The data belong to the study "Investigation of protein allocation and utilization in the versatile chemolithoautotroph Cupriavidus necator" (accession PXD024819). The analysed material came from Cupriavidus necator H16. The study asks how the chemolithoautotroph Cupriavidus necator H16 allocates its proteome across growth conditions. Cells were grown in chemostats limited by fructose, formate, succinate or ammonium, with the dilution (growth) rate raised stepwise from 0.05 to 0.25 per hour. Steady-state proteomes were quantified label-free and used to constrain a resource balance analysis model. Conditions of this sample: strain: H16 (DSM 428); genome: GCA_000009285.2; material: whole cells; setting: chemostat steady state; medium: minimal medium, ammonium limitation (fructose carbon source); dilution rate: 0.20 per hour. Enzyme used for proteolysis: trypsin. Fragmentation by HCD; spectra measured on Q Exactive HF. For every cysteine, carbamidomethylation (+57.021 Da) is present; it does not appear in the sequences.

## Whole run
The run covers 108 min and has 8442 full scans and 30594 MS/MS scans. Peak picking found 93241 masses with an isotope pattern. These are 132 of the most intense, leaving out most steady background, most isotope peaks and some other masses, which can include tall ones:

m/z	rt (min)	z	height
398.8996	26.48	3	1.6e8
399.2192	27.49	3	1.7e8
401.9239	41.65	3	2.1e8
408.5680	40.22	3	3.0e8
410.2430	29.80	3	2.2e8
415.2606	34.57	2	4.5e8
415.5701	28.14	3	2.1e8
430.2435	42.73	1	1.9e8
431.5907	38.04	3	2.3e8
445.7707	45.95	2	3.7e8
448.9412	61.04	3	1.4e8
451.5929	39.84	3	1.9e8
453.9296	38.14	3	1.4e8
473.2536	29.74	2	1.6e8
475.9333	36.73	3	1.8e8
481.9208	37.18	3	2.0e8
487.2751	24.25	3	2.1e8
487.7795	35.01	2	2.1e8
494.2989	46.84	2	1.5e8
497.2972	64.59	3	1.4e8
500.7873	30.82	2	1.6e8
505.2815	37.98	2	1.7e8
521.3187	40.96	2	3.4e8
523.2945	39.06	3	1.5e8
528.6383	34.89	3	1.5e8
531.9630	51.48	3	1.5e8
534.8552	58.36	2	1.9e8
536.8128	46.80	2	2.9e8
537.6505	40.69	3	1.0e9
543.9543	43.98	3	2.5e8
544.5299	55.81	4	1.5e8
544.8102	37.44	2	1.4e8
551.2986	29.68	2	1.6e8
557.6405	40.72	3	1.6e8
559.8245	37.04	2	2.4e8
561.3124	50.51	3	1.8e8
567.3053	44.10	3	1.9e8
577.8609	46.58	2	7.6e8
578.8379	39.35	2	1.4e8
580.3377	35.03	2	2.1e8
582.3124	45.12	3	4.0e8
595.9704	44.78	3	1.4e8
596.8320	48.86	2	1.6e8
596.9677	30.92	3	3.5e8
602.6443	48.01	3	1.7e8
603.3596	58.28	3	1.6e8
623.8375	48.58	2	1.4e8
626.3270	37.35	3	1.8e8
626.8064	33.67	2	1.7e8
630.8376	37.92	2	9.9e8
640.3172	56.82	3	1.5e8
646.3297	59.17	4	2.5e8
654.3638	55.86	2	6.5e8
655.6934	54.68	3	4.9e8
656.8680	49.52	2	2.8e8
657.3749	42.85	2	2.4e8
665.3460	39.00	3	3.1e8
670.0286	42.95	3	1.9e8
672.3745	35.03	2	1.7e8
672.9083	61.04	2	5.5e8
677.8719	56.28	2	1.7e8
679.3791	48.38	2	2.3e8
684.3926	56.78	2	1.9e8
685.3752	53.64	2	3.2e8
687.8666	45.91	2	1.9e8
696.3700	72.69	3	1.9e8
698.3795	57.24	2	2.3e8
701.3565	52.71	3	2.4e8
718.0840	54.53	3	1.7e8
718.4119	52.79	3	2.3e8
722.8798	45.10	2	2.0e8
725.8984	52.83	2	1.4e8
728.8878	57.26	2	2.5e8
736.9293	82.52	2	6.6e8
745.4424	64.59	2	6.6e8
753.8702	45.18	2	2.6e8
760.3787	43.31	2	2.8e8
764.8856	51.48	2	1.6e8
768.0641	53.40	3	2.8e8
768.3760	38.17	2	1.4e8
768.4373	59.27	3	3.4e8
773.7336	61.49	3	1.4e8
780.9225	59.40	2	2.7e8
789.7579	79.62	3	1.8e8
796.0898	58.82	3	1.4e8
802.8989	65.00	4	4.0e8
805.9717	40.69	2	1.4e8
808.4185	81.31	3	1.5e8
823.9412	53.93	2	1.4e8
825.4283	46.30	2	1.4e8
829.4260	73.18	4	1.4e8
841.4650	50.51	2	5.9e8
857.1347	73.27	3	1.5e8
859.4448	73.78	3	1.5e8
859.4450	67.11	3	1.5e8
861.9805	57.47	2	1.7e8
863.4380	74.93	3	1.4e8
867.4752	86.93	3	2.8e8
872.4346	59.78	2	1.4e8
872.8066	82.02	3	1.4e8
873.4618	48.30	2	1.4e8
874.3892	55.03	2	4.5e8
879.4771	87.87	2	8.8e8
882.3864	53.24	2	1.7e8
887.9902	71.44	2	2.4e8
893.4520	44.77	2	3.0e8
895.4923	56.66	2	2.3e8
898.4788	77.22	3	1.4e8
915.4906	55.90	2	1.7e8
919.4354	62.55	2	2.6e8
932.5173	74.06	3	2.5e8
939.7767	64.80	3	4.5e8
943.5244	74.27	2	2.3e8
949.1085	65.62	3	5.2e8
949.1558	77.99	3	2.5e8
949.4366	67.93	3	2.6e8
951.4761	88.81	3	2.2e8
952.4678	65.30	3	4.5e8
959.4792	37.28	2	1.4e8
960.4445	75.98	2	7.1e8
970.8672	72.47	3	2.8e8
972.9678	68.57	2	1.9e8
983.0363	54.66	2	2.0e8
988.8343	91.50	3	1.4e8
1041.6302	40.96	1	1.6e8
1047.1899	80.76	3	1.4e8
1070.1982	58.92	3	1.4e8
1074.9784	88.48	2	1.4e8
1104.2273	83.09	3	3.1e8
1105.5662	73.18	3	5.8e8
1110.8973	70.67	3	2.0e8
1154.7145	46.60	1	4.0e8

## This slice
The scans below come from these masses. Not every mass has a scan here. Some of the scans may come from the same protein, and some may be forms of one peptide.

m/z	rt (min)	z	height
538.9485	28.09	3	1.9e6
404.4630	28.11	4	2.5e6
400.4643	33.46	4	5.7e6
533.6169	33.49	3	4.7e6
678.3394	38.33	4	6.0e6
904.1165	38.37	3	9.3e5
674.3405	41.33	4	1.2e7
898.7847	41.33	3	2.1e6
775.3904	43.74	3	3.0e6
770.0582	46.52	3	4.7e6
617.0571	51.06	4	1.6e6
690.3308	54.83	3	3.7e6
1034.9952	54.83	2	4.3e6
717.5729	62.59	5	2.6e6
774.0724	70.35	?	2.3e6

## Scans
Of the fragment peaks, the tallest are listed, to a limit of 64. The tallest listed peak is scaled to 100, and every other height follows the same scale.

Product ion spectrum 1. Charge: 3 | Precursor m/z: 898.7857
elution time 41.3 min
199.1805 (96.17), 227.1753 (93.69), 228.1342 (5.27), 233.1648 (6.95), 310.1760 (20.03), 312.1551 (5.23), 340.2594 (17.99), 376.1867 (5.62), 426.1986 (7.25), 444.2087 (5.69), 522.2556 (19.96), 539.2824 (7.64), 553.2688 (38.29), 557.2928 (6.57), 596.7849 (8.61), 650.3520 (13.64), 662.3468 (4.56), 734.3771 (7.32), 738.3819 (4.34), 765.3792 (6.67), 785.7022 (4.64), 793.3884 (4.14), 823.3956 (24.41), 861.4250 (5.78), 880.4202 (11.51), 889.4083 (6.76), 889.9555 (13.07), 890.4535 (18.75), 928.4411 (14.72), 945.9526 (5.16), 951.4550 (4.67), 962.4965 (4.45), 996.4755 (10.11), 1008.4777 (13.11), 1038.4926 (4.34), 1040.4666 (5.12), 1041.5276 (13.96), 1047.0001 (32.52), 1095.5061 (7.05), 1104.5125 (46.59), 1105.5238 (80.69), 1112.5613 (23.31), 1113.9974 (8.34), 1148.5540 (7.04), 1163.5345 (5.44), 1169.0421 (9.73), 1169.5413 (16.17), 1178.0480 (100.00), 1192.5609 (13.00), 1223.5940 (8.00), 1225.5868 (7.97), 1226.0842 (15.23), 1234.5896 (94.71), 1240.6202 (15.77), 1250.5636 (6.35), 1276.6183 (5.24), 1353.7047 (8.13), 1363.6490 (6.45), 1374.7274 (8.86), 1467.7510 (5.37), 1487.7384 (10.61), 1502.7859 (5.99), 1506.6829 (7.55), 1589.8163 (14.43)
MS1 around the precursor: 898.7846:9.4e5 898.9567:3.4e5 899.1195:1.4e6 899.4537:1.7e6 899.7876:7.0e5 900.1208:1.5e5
Peaks accounted for: 662.3468 -> y5 | 793.3884 -> y6 +M | 880.4202 -> y7 +S | 951.4550 -> y8 +A | 1008.4777 -> y9 +G | 1105.5238 -> y10 +P | 553.2688 -> y10(2+) | 1192.5609 -> y11 +S | 596.7849 -> y11(2+) | 1506.6829 -> y14 +GEQ | 889.4083 -> y16(2+) +RD | 945.9526 -> y17(2+) +L | 996.4755 -> y18(2+) +T | 1047.0001 -> y19(2+) +T | 1104.5125 -> y20(2+) +D | 1178.0480 -> y21(2+) +F | 785.7022 -> y21(3+) | 1234.5896 -> y22(2+) +I | 823.3956 -> y22(3+) | 227.1753 -> b2 +LI | 340.2594 -> b3 +I | 1374.7274 -> b12 | 1502.7859 -> b13 +Q | 1589.8163 -> b14 +S | 1038.4926 -> y19-NH3(2+) | 1095.5061 -> y20-H2O(2+) | 1169.0421 -> y21-H2O(2+) | 1169.5413 -> y21-NH3(2+) | 1225.5868 -> y22-H2O(2+) | 1226.0842 -> y22-NH3(2+) | 199.1805 -> a2 | 376.1867 -> int. IFD
Candidate: LIIFDTTLRDGEQSPGASMTREEK
Estimated confidence: 0.99

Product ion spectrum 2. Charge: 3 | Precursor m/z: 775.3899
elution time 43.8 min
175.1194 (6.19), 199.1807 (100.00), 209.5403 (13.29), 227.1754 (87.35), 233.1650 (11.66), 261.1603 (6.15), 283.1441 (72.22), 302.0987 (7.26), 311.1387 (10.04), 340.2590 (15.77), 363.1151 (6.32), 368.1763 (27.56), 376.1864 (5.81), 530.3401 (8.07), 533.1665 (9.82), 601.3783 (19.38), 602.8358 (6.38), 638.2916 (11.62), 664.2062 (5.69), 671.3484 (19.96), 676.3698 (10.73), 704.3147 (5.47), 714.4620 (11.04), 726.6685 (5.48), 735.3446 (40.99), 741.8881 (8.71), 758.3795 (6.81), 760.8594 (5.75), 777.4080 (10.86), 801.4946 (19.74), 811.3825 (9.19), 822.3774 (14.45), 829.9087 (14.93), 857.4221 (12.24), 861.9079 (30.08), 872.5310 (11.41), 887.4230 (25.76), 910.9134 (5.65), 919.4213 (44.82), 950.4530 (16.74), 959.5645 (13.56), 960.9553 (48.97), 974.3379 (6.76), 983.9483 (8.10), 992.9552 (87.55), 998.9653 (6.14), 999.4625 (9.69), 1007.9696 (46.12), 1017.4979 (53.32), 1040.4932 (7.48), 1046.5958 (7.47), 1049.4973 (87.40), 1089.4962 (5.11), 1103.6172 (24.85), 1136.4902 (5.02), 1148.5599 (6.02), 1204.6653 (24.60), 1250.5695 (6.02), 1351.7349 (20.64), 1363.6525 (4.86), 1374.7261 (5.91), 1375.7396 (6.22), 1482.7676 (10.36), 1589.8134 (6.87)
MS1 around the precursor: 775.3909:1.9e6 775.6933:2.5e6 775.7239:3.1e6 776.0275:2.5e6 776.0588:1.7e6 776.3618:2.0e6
Relative to scan 1, this peptide measures about 370.19 Da lighter. Recurring here: that scan's b2, b3, b12 and b14. Shifted by that mass, divided by the ion's charge: scan 1's y9 to 638.2916 (y6 here), y10 to 735.3446 (y7 here), y10(2+) to 368.1763 (y7(2+) here), y11 to 822.3774 (y8 here), y14 to 1136.4902 (y11 here).
Peaks accounted for: 175.1194 -> y1 +R | 638.2916 -> y6 | 735.3446 -> y7 +P | 368.1763 -> y7(2+) | 822.3774 -> y8 +S | 1136.4902 -> y11 +GEQ | 704.3147 -> y13(2+) +RD | 760.8594 -> y14(2+) +L | 811.3825 -> y15(2+) +T | 861.9079 -> y16(2+) +T | 919.4213 -> y17(2+) +D | 992.9552 -> y18(2+) +F | 1049.4973 -> y19(2+) +I | 227.1754 -> b2 +LI | 340.2590 -> b3 +I | 1374.7261 -> b12 | 1589.8134 -> b14 +QS | 311.1387 -> y6-NH3(2+) | 671.3484 -> y7-CH4SO | 758.3795 -> y8-CH4SO | 829.9087 -> y16-CH4SO(2+) | 887.4230 -> y17-CH4SO(2+) | 910.9134 -> y17-NH3(2+) | 960.9553 -> y18-CH4SO(2+) | 983.9483 -> y18-H2O(2+) | 1017.4979 -> y19-CH4SO(2+) | 1040.4932 -> y19-H2O(2+) | 199.1807 -> a2 | 233.1650 -> int. IF-CO | 261.1603 -> int. IF | 302.0987 -> int. DGE | 376.1864 -> int. IFD | 1375.7396 -> b12 M+1
Candidate: LIIFDTTLRDGEQSPGASM[Oxidation]TR
Estimated confidence: 0.99

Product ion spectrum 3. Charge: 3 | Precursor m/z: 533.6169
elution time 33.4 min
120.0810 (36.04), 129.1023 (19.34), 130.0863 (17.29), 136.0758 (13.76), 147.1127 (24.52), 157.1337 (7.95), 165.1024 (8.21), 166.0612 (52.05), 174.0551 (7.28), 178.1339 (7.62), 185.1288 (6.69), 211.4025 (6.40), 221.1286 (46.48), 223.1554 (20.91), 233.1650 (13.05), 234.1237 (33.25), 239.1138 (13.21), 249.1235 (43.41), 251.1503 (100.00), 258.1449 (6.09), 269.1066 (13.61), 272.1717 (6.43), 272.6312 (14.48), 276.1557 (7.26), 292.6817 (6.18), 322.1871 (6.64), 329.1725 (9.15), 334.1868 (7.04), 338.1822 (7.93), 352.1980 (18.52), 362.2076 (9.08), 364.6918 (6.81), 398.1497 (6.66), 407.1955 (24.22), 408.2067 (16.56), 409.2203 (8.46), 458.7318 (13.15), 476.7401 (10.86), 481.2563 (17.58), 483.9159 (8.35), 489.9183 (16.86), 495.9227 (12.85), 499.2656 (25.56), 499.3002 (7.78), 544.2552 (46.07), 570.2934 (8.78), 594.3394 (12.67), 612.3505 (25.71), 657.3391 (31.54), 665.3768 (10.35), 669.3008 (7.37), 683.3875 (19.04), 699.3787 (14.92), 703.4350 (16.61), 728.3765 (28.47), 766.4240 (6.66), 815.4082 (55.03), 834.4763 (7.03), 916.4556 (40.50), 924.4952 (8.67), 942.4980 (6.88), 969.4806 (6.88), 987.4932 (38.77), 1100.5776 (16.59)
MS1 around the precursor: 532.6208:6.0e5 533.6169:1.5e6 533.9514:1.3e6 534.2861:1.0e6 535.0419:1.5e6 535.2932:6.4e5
Peaks accounted for: 147.1127 -> y1 +K | 276.1557 -> y2 +E | 407.1955 -> y3 +M | 544.2552 -> y4 +H | 272.6312 -> y4(2+) | 657.3391 -> y5 +L | 329.1725 -> y5(2+) | 728.3765 -> y6 +A | 364.6918 -> y6(2+) | 815.4082 -> y7 +S | 408.2067 -> y7(2+) | 916.4556 -> y8 +T | 458.7318 -> y8(2+) | 987.4932 -> y9 +A | 1100.5776 -> y10 +I | 495.9227 -> y13(3+) +HTF | 251.1503 -> b2 +IH | 352.1980 -> b3 +T | 499.2656 -> b4 +F | 612.3505 -> b5 +I | 683.3875 -> b6 +A | 942.4980 -> b9 +TSA | 129.1023 -> y1-H2O | 130.0863 -> y1-NH3 | 258.1449 -> y2-H2O | 969.4806 -> y9-H2O | 334.1868 -> b3-H2O | 481.2563 -> b4-H2O | 594.3394 -> b5-H2O | 665.3768 -> b6-H2O | 766.4240 -> b7-H2O | 924.4952 -> b9-H2O | 223.1554 -> a2 | 157.1337 -> int. IA-CO | 185.1288 -> int. IA | 221.1286 -> int. TF-CO | 239.1138 -> int. HT | 249.1235 -> int. TF | 269.1066 -> int. HM | 322.1871 -> int. ALH | 362.2076 -> int. TFI | 398.1497 -> int. HME | 409.2203 -> int. SALH | 120.0810 -> immonium F
Candidate: IHTFIATSALHMEK
Estimated confidence: 0.99

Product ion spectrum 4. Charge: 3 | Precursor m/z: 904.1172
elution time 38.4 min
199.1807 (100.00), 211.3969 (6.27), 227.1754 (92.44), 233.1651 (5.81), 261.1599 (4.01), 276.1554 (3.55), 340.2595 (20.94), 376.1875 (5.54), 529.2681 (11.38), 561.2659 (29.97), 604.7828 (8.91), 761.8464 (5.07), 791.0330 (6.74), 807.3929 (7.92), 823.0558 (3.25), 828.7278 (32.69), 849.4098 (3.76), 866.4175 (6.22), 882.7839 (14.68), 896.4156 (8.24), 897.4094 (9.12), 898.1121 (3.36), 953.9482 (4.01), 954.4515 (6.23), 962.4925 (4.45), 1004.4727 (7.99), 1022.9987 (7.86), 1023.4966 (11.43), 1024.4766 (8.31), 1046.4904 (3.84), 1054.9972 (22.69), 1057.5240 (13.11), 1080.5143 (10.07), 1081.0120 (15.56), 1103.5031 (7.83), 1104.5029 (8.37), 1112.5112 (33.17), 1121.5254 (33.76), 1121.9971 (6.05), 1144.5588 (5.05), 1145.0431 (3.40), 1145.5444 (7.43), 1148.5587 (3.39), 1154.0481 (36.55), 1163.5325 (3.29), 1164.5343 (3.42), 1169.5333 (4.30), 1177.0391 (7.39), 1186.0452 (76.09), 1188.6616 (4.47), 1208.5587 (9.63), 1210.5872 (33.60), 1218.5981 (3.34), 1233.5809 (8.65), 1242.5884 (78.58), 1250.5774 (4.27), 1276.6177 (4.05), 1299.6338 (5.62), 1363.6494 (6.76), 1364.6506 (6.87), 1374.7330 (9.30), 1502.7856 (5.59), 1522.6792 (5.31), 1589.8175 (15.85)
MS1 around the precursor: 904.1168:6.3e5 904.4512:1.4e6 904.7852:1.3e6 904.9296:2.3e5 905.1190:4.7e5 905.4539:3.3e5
Against scan 1, this peptide measures about 15.99 Da heavier. Recurring here: that scan's b2, b3, b12, b13 and b14. Shifted by that mass, divided by the ion's charge: that scan's y7 to 896.4156, y9 to 1024.4766, y10 to 1121.5254, y10(2+) to 561.2659, y11 to 1208.5587.
Peaks accounted for: 276.1554 -> y2 +EK | 896.4156 -> y7 | 1024.4766 -> y9 +GA | 1121.5254 -> y10 +P | 561.2659 -> y10(2+) | 1208.5587 -> y11 +S | 604.7828 -> y11(2+) | 1522.6792 -> y14 +GEQ | 761.8464 -> y14(2+) | 897.4094 -> y16(2+) +RD | 953.9482 -> y17(2+) +L | 1004.4727 -> y18(2+) +T | 1054.9972 -> y19(2+) +T | 1112.5112 -> y20(2+) +D | 1186.0452 -> y21(2+) +F | 791.0330 -> y21(3+) | 1242.5884 -> y22(2+) +I | 828.7278 -> y22(3+) | 866.4175 -> y23(3+) +I | 227.1754 -> b2 +LI | 340.2595 -> b3 +I | 1188.6616 -> b10 | 1374.7330 -> b12 +GE | 1502.7856 -> b13 +Q | 1589.8175 -> b14 +S | 1057.5240 -> y10-CH4SO | 1104.5029 -> y10-NH3 | 529.2681 -> y10-CH4SO(2+) | 1144.5588 -> y11-CH4SO | 1022.9987 -> y19-CH4SO(2+) | 1046.4904 -> y19-NH3(2+) | 1080.5143 -> y20-CH4SO(2+) | 1154.0481 -> y21-CH4SO(2+) | 1177.0391 -> y21-H2O(2+) | 1210.5872 -> y22-CH4SO(2+) | 1233.5809 -> y22-H2O(2+) | 199.1807 -> a2 | 882.7839 -> parent-CH4SO(3+) | 898.1121 -> parent-H2O(3+) | 233.1651 -> int. IF-CO | 261.1599 -> int. IF | 376.1875 -> int. IFD | 954.4515 -> y17(2+) M+1 | 1023.4966 -> y19-CH4SO(2+) M+1 | 1081.0120 -> y20-CH4SO(2+) M+1
Candidate: LIIFDTTLRDGEQSPGASM[Oxidation]TREEK
Estimated confidence: 0.99

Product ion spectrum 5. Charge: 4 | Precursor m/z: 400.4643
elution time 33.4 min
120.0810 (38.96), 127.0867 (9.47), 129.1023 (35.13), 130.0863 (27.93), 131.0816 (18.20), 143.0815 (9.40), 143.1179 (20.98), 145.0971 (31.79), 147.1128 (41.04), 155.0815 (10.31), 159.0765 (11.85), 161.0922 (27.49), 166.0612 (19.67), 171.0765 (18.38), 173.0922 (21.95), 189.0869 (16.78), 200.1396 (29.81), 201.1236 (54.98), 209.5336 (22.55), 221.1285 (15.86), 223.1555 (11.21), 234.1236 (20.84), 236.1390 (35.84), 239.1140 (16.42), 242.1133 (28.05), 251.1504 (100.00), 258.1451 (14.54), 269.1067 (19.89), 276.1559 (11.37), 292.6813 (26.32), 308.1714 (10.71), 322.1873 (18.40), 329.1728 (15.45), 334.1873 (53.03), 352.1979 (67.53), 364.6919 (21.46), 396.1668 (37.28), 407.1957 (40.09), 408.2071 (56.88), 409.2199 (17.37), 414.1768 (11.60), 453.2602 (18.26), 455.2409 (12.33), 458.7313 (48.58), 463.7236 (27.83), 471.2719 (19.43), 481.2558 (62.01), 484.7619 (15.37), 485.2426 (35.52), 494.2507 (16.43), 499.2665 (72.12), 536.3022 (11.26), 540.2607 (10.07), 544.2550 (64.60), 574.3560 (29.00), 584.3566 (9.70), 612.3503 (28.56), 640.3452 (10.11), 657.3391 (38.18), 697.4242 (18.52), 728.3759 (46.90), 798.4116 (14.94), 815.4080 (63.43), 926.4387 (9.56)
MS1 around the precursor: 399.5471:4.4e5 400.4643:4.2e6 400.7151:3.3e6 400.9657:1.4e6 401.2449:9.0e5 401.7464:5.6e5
The same neutral mass as scan 3, at another charge and at about the same time. Recurring here: that scan's y4, y5, y5(2+), y6, y6(2+), y7, y7(2+) and y8(2+).
Peaks accounted for: 147.1128 -> y1 +K | 276.1559 -> y2 +E | 407.1957 -> y3 +M | 544.2550 -> y4 +H | 657.3391 -> y5 +L | 329.1728 -> y5(2+) | 728.3759 -> y6 +A | 364.6919 -> y6(2+) | 815.4080 -> y7 +S | 408.2071 -> y7(2+) | 458.7313 -> y8(2+) +T | 494.2507 -> y9(2+) +A | 251.1504 -> b2 +IH | 352.1979 -> b3 +T | 499.2665 -> b4 +F | 612.3503 -> b5 +I | 129.1023 -> y1-H2O | 130.0863 -> y1-NH3 | 258.1451 -> y2-H2O | 485.2426 -> y9-H2O(2+) | 334.1873 -> b3-H2O | 481.2558 -> b4-H2O | 223.1555 -> a2 | 471.2719 -> a4 | 584.3566 -> a5 | 131.0816 -> int. SA-CO | 145.0971 -> int. AT-CO | 155.0815 -> int. AT-H2O | 159.0765 -> int. SA | 161.0922 -> int. TS-CO | 171.0765 -> int. TS-H2O | 173.0922 -> int. AT | 189.0869 -> int. TS | 239.1140 -> int. HT | 269.1067 -> int. HM | 322.1873 -> int. ALH | 409.2199 -> int. SALH | 120.0810 -> immonium F
Candidate: IHTFIATSALHMEK
Estimated confidence: 0.99

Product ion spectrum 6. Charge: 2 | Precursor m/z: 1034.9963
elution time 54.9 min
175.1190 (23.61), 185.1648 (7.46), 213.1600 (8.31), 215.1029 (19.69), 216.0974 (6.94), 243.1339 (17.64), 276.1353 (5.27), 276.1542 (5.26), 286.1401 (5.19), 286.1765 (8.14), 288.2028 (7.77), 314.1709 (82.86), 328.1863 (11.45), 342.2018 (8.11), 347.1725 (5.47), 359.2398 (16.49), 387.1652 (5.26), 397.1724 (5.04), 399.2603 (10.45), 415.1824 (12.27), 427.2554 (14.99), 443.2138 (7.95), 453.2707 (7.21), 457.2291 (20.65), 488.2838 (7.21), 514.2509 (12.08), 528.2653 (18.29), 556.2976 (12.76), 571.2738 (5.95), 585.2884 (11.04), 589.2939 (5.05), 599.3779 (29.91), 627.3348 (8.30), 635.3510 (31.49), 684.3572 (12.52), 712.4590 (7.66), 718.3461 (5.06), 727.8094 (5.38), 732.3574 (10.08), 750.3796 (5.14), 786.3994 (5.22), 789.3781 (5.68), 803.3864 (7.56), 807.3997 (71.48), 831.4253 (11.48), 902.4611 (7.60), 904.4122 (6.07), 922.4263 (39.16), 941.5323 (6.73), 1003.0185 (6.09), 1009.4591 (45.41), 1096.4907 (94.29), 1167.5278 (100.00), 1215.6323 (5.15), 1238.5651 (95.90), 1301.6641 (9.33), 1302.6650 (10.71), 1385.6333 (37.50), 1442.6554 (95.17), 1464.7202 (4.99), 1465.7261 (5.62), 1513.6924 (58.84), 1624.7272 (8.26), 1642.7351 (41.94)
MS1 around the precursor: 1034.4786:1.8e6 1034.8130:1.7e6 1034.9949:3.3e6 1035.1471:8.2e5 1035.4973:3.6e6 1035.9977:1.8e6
Peaks accounted for: 175.1190 -> y1 +R | 288.2028 -> y2 +I | 359.2398 -> y3 +A | 488.2838 -> y4 +E | 635.3510 -> y5 +F | 750.3796 -> y6 +D | 807.3997 -> y7 +G | 922.4263 -> y8 +N[Deamidated] | 1009.4591 -> y9 +S | 1096.4907 -> y10 +S | 1167.5278 -> y11 +A | 1238.5651 -> y12 +A | 1385.6333 -> y13 +F | 1442.6554 -> y14 +G | 1513.6924 -> y15 +A | 1642.7351 -> y16 +E | 215.1029 -> b2 +VD | 314.1709 -> b3 +V | 427.2554 -> b4 +I | 556.2976 -> b5 +E | 627.3348 -> b6 +A | 684.3572 -> b7 +G | 831.4253 -> b8 +F | 902.4611 -> b9 +A | 904.4122 -> y8-H2O | 1624.7272 -> y16-H2O | 286.1765 -> a3 | 399.2603 -> a4 | 185.1648 -> int. VI-CO | 213.1600 -> int. VI | 243.1339 -> int. IE | 276.1353 -> int. AGF | 328.1863 -> int. DVI | 342.2018 -> int. VIE | 347.1725 -> int. AGFA | 457.2291 -> int. DVIE
Candidate: VDVIEAGFAASSN[Deamidated]GDFEAIR
Estimated confidence: 0.99

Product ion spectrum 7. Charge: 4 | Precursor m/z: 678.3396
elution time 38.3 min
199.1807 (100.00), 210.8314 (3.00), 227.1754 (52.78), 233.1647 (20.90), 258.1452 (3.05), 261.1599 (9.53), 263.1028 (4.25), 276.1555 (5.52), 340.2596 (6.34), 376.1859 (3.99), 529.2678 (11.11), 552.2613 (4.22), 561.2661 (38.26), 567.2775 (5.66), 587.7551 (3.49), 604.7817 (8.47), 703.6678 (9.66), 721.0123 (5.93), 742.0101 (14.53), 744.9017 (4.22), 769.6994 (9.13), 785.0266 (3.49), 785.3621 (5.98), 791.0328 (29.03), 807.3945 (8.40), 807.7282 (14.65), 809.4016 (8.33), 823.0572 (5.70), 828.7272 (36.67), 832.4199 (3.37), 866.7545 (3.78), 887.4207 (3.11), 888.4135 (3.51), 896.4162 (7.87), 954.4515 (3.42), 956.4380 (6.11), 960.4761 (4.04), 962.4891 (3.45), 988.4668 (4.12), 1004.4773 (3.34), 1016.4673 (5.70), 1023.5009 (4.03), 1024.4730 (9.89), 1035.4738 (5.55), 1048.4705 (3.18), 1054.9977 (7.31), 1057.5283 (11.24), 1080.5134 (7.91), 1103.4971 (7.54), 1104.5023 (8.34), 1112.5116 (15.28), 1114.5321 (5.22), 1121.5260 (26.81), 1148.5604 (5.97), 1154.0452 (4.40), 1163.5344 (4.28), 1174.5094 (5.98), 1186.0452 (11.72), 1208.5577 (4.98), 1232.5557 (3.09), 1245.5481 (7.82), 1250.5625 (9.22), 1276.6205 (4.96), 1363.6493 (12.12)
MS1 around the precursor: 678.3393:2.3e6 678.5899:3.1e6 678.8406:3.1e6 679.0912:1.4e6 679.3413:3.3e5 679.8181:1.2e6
The same neutral mass as scan 4, in a different charge state and at about the same time. The peaks in common include scan 4's y11, y11(2+), y18(2+), y19(2+), y20(2+), y21(2+), y21(3+) and y22(3+).
Peaks accounted for: 276.1555 -> y2 +EK | 896.4162 -> y7 | 1024.4730 -> y9 +GA | 1121.5260 -> y10 +P | 561.2661 -> y10(2+) | 1208.5577 -> y11 +S | 604.7817 -> y11(2+) | 1004.4773 -> y18(2+) | 1054.9977 -> y19(2+) +T | 703.6678 -> y19(3+) | 1112.5116 -> y20(2+) +D | 742.0101 -> y20(3+) | 1186.0452 -> y21(2+) +F | 791.0328 -> y21(3+) | 828.7272 -> y22(3+) +I | 227.1754 -> b2 +LI | 340.2596 -> b3 +I | 258.1452 -> y2-H2O | 832.4199 -> y7-CH4SO | 960.4761 -> y9-CH4SO | 1057.5283 -> y10-CH4SO | 1104.5023 -> y10-NH3 | 529.2678 -> y10-CH4SO(2+) | 552.2613 -> y10-H2O(2+) | 1080.5134 -> y20-CH4SO(2+) | 1154.0452 -> y21-CH4SO(2+) | 199.1807 -> a2 | 233.1647 -> int. IF-CO | 261.1599 -> int. IF | 263.1028 -> int. FD | 376.1859 -> int. IFD
Candidate: LIIFDTTLRDGEQSPGASM[Oxidation]TREEK
Estimated confidence: 0.90

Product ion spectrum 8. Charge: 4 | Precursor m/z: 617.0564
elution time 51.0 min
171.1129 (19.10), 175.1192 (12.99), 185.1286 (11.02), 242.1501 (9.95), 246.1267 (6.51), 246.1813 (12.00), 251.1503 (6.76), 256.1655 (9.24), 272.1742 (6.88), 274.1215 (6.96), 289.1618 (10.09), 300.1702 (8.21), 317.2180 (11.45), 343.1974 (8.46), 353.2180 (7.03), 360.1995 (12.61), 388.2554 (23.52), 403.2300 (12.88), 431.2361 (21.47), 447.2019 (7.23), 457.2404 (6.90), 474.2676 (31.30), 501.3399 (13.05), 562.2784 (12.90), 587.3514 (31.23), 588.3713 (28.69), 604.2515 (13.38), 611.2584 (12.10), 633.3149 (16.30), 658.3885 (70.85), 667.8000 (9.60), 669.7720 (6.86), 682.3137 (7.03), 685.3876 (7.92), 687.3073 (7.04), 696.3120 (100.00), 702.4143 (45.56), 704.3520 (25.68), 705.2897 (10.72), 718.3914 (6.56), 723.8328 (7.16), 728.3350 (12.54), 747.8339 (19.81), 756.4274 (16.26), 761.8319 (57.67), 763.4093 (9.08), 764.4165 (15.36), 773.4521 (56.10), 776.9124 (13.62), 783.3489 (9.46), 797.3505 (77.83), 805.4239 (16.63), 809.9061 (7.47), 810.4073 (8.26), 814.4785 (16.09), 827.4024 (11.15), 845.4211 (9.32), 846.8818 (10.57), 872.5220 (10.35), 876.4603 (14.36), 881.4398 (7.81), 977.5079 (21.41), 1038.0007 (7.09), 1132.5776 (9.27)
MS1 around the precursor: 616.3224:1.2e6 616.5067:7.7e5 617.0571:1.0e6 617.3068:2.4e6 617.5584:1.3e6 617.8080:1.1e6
Peaks accounted for: 246.1813 -> y2 +VK | 317.2180 -> y3 +A | 388.2554 -> y4 +A | 501.3399 -> y5 +L | 588.3713 -> y6 +S | 702.4143 -> y7 +N | 773.4521 -> y8 +A | 872.5220 -> y9 +V | 185.1286 -> b2 +AI | 611.2584 -> b10(2+) | 667.8000 -> b11(2+) +L | 696.3120 -> b12(2+) +G | 761.8319 -> b13(2+) +M | 797.3505 -> b14(2+) +A | 846.8818 -> b15(2+) +V | 685.3876 -> y7-NH3 | 343.1974 -> y7-NH3(2+) | 756.4274 -> y8-NH3 | 687.3073 -> b12-H2O(2+) | 171.1129 -> int. LG | 242.1501 -> int. AVA | 256.1655 -> int. LAA | 272.1742 -> int. IW-CO | 300.1702 -> int. IW
Candidate: AIWSVHCHN[Deamidated]DLGMAVANSLAAVK
Estimated confidence: 0.90

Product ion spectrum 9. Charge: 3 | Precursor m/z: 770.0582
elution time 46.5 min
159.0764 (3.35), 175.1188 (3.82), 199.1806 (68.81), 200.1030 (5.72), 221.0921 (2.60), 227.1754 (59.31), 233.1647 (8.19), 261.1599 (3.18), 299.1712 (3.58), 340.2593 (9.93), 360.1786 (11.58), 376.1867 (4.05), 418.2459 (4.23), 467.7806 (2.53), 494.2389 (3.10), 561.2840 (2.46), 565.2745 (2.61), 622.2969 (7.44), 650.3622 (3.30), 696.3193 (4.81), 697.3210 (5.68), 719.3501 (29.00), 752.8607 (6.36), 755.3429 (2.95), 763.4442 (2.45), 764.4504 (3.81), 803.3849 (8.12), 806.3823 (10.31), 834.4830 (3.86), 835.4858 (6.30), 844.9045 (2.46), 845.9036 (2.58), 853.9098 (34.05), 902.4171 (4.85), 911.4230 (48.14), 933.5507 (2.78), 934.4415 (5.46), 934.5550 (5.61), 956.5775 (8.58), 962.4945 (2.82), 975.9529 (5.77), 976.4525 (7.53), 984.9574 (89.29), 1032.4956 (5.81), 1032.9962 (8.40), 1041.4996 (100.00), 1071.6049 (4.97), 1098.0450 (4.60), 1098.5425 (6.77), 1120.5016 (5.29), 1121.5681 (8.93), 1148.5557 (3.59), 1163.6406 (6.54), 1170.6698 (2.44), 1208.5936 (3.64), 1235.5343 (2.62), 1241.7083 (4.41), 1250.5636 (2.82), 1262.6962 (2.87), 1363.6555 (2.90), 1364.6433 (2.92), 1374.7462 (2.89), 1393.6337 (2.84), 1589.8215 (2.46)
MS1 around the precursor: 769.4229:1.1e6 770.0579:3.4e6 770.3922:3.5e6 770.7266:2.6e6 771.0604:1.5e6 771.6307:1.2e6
Against scan 2, the neutral mass is about 16.00 Da lighter. Recurring here: scan 2's b2, b3, b14 and y1. Shifted by that mass, divided by the ion's charge: scan 2's y6 to 622.2969, y7 to 719.3501, y7(2+) to 360.1786, y8 to 806.3823, y11 to 1120.5016.
Peaks accounted for: 175.1188 -> y1 +R | 494.2389 -> y4 +SMT | 565.2745 -> y5 +A | 622.2969 -> y6 +G | 719.3501 -> y7 +P | 360.1786 -> y7(2+) | 806.3823 -> y8 +S | 934.4415 -> y9 +Q | 1120.5016 -> y11 +GE | 1235.5343 -> y12 +D | 696.3193 -> y13(2+) +R | 752.8607 -> y14(2+) +L | 803.3849 -> y15(2+) +T | 853.9098 -> y16(2+) +T | 911.4230 -> y17(2+) +D | 984.9574 -> y18(2+) +F | 1041.4996 -> y19(2+) +I | 1098.0450 -> y20(2+) +I | 227.1754 -> b2 +LI | 340.2593 -> b3 +I | 1589.8215 -> b14 | 844.9045 -> y16-H2O(2+) | 902.4171 -> y17-H2O(2+) | 975.9529 -> y18-H2O(2+) | 976.4525 -> y18-NH3(2+) | 1032.4956 -> y19-H2O(2+) | 199.1806 -> a2 | 159.0764 -> int. AS | 233.1647 -> int. IF-CO | 261.1599 -> int. IF | 376.1867 -> int. IFD | 1032.9962 -> y19-H2O(2+) M+1 | 1098.5425 -> y20(2+) M+1
Candidate: LIIFDTTLRDGEQSPGASMTR
Estimated confidence: 0.99

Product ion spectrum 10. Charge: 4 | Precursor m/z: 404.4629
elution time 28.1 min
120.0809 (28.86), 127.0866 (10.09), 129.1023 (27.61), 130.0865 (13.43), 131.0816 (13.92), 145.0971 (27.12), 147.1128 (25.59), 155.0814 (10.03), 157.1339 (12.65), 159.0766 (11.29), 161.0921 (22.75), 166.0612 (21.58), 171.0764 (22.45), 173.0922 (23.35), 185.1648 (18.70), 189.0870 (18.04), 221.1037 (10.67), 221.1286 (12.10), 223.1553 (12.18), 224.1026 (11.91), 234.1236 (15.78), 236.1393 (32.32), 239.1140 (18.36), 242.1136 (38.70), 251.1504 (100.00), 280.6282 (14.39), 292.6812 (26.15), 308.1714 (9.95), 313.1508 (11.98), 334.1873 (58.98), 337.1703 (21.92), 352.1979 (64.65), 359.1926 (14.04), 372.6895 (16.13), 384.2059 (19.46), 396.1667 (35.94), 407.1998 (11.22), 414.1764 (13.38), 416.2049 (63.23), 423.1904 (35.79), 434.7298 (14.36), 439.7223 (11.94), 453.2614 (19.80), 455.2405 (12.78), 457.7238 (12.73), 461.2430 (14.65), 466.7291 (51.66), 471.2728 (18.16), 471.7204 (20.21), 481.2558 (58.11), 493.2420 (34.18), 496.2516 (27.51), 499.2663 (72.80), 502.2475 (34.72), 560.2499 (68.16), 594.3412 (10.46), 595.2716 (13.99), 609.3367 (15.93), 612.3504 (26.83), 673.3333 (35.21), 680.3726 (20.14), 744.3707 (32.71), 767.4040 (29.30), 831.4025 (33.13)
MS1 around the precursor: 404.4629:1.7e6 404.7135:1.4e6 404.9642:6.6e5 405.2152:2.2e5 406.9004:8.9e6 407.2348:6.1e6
Compared with scan 3, this peptide measures about 15.99 Da heavier. Recurring here: that scan's b2, b3, b4, b5 and y1. Shifted by that mass, divided by the ion's charge: that scan's y3 to 423.1904, y4 to 560.2499, y4(2+) to 280.6282, y5 to 673.3333, y5(2+) to 337.1703.
Peaks accounted for: 147.1128 -> y1 +K | 423.1904 -> y3 +M[Oxidation]E | 560.2499 -> y4 +H | 280.6282 -> y4(2+) | 673.3333 -> y5 +L | 337.1703 -> y5(2+) | 744.3707 -> y6 +A | 372.6895 -> y6(2+) | 831.4025 -> y7 +S | 416.2049 -> y7(2+) | 466.7291 -> y8(2+) +T | 502.2475 -> y9(2+) +A | 251.1504 -> b2 +IH | 352.1979 -> b3 +T | 499.2663 -> b4 +F | 612.3504 -> b5 +I | 129.1023 -> y1-H2O | 130.0865 -> y1-NH3 | 359.1926 -> y3-CH4SO | 496.2516 -> y4-CH4SO | 609.3367 -> y5-CH4SO | 680.3726 -> y6-CH4SO | 767.4040 -> y7-CH4SO | 384.2059 -> y7-CH4SO(2+) | 407.1998 -> y7-H2O(2+) | 434.7298 -> y8-CH4SO(2+) | 457.7238 -> y8-H2O(2+) | 493.2420 -> y9-H2O(2+) | 334.1873 -> b3-H2O | 481.2558 -> b4-H2O | 594.3412 -> b5-H2O | 223.1553 -> a2 | 471.2728 -> a4 | 131.0816 -> int. SA-CO | 145.0971 -> int. AT-CO | 155.0814 -> int. AT-H2O | 159.0766 -> int. SA | 161.0921 -> int. TS-CO | 171.0764 -> int. TS-H2O | 173.0922 -> int. AT | 189.0870 -> int. TS | 221.1037 -> int. HT-H2O | 239.1140 -> int. HT | 120.0809 -> immonium F
Candidate: IHTFIATSALHM[Oxidation]EK
Estimated confidence: 0.99

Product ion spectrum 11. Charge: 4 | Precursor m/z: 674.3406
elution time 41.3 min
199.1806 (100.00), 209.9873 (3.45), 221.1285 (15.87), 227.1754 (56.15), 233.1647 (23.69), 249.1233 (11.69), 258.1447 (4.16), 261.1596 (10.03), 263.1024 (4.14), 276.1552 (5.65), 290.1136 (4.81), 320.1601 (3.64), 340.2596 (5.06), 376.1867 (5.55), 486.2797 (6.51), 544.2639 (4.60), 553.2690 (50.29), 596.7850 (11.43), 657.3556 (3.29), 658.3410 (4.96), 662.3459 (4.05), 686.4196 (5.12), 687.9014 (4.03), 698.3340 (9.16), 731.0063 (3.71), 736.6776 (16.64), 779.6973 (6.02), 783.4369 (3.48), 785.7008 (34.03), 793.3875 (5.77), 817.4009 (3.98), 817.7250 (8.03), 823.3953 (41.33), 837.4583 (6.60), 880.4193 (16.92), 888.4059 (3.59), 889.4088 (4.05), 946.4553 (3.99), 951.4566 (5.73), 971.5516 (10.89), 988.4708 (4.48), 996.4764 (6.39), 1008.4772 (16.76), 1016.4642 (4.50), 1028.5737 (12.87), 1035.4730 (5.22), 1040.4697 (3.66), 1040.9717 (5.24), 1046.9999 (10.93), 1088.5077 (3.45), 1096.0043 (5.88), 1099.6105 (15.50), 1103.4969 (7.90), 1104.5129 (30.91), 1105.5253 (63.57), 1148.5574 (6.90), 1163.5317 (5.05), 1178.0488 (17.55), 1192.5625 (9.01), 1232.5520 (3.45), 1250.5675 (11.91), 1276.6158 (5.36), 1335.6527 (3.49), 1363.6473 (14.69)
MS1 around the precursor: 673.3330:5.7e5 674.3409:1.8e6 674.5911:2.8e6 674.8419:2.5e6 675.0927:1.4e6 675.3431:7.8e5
Same neutral mass as scan 1, in a different charge state and at about the same time. Recurring here: scan 1's y11(2+), y16(2+), y18(2+), y19(2+), y20(2+), y21(2+), y21(3+) and y22(3+).
Peaks accounted for: 276.1552 -> y2 +EK | 662.3459 -> y5 +TRE | 793.3875 -> y6 +M | 880.4193 -> y7 +S | 951.4566 -> y8 +A | 1008.4772 -> y9 +G | 1105.5253 -> y10 +P | 553.2690 -> y10(2+) | 1192.5625 -> y11 +S | 596.7850 -> y11(2+) | 889.4088 -> y16(2+) | 996.4764 -> y18(2+) +TL | 1046.9999 -> y19(2+) +T | 698.3340 -> y19(3+) | 1104.5129 -> y20(2+) +D | 736.6776 -> y20(3+) | 1178.0488 -> y21(2+) +F | 785.7008 -> y21(3+) | 823.3953 -> y22(3+) +I | 227.1754 -> b2 +LI | 340.2596 -> b3 +I | 258.1447 -> y2-H2O | 1088.5077 -> y10-NH3 | 1096.0043 -> y20-NH3(2+) | 199.1806 -> a2 | 233.1647 -> int. IF-CO | 261.1596 -> int. IF | 263.1024 -> int. FD | 376.1867 -> int. IFD
Candidate: LIIFDTTLRDGEQSPGASMTREEK
Estimated confidence: 0.99

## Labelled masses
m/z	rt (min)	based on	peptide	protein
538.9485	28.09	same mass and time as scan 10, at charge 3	IHTFIATSALHM[Oxidation]EK	leuA
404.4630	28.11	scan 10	IHTFIATSALHM[Oxidation]EK	leuA
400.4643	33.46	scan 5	IHTFIATSALHMEK	leuA
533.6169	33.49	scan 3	IHTFIATSALHMEK	leuA
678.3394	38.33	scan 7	LIIFDTTLRDGEQSPGASM[Oxidation]TREEK	leuA
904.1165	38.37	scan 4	LIIFDTTLRDGEQSPGASM[Oxidation]TREEK	leuA
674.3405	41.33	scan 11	LIIFDTTLRDGEQSPGASMTREEK	leuA
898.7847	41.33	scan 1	LIIFDTTLRDGEQSPGASMTREEK	leuA
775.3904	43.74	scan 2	LIIFDTTLRDGEQSPGASM[Oxidation]TR	leuA
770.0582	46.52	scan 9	LIIFDTTLRDGEQSPGASMTR	leuA
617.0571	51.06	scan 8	AIWSVHCHN[Deamidated]DLGMAVANSLAAVK	leuA
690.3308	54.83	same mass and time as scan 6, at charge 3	VDVIEAGFAASSN[Deamidated]GDFEAIR	leuA
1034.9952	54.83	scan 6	VDVIEAGFAASSN[Deamidated]GDFEAIR	leuA
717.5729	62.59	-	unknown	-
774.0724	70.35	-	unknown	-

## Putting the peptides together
- Scans 1, 2, 3, 4, 5, 6, 7, 8, 9, 10 and 11: 5 peptides of 2-isopropylmalate synthase (leuA, Q0KCT8). These scans cover residues 5-28, 40-59, 96-109 and 197-219 of its 513 residues.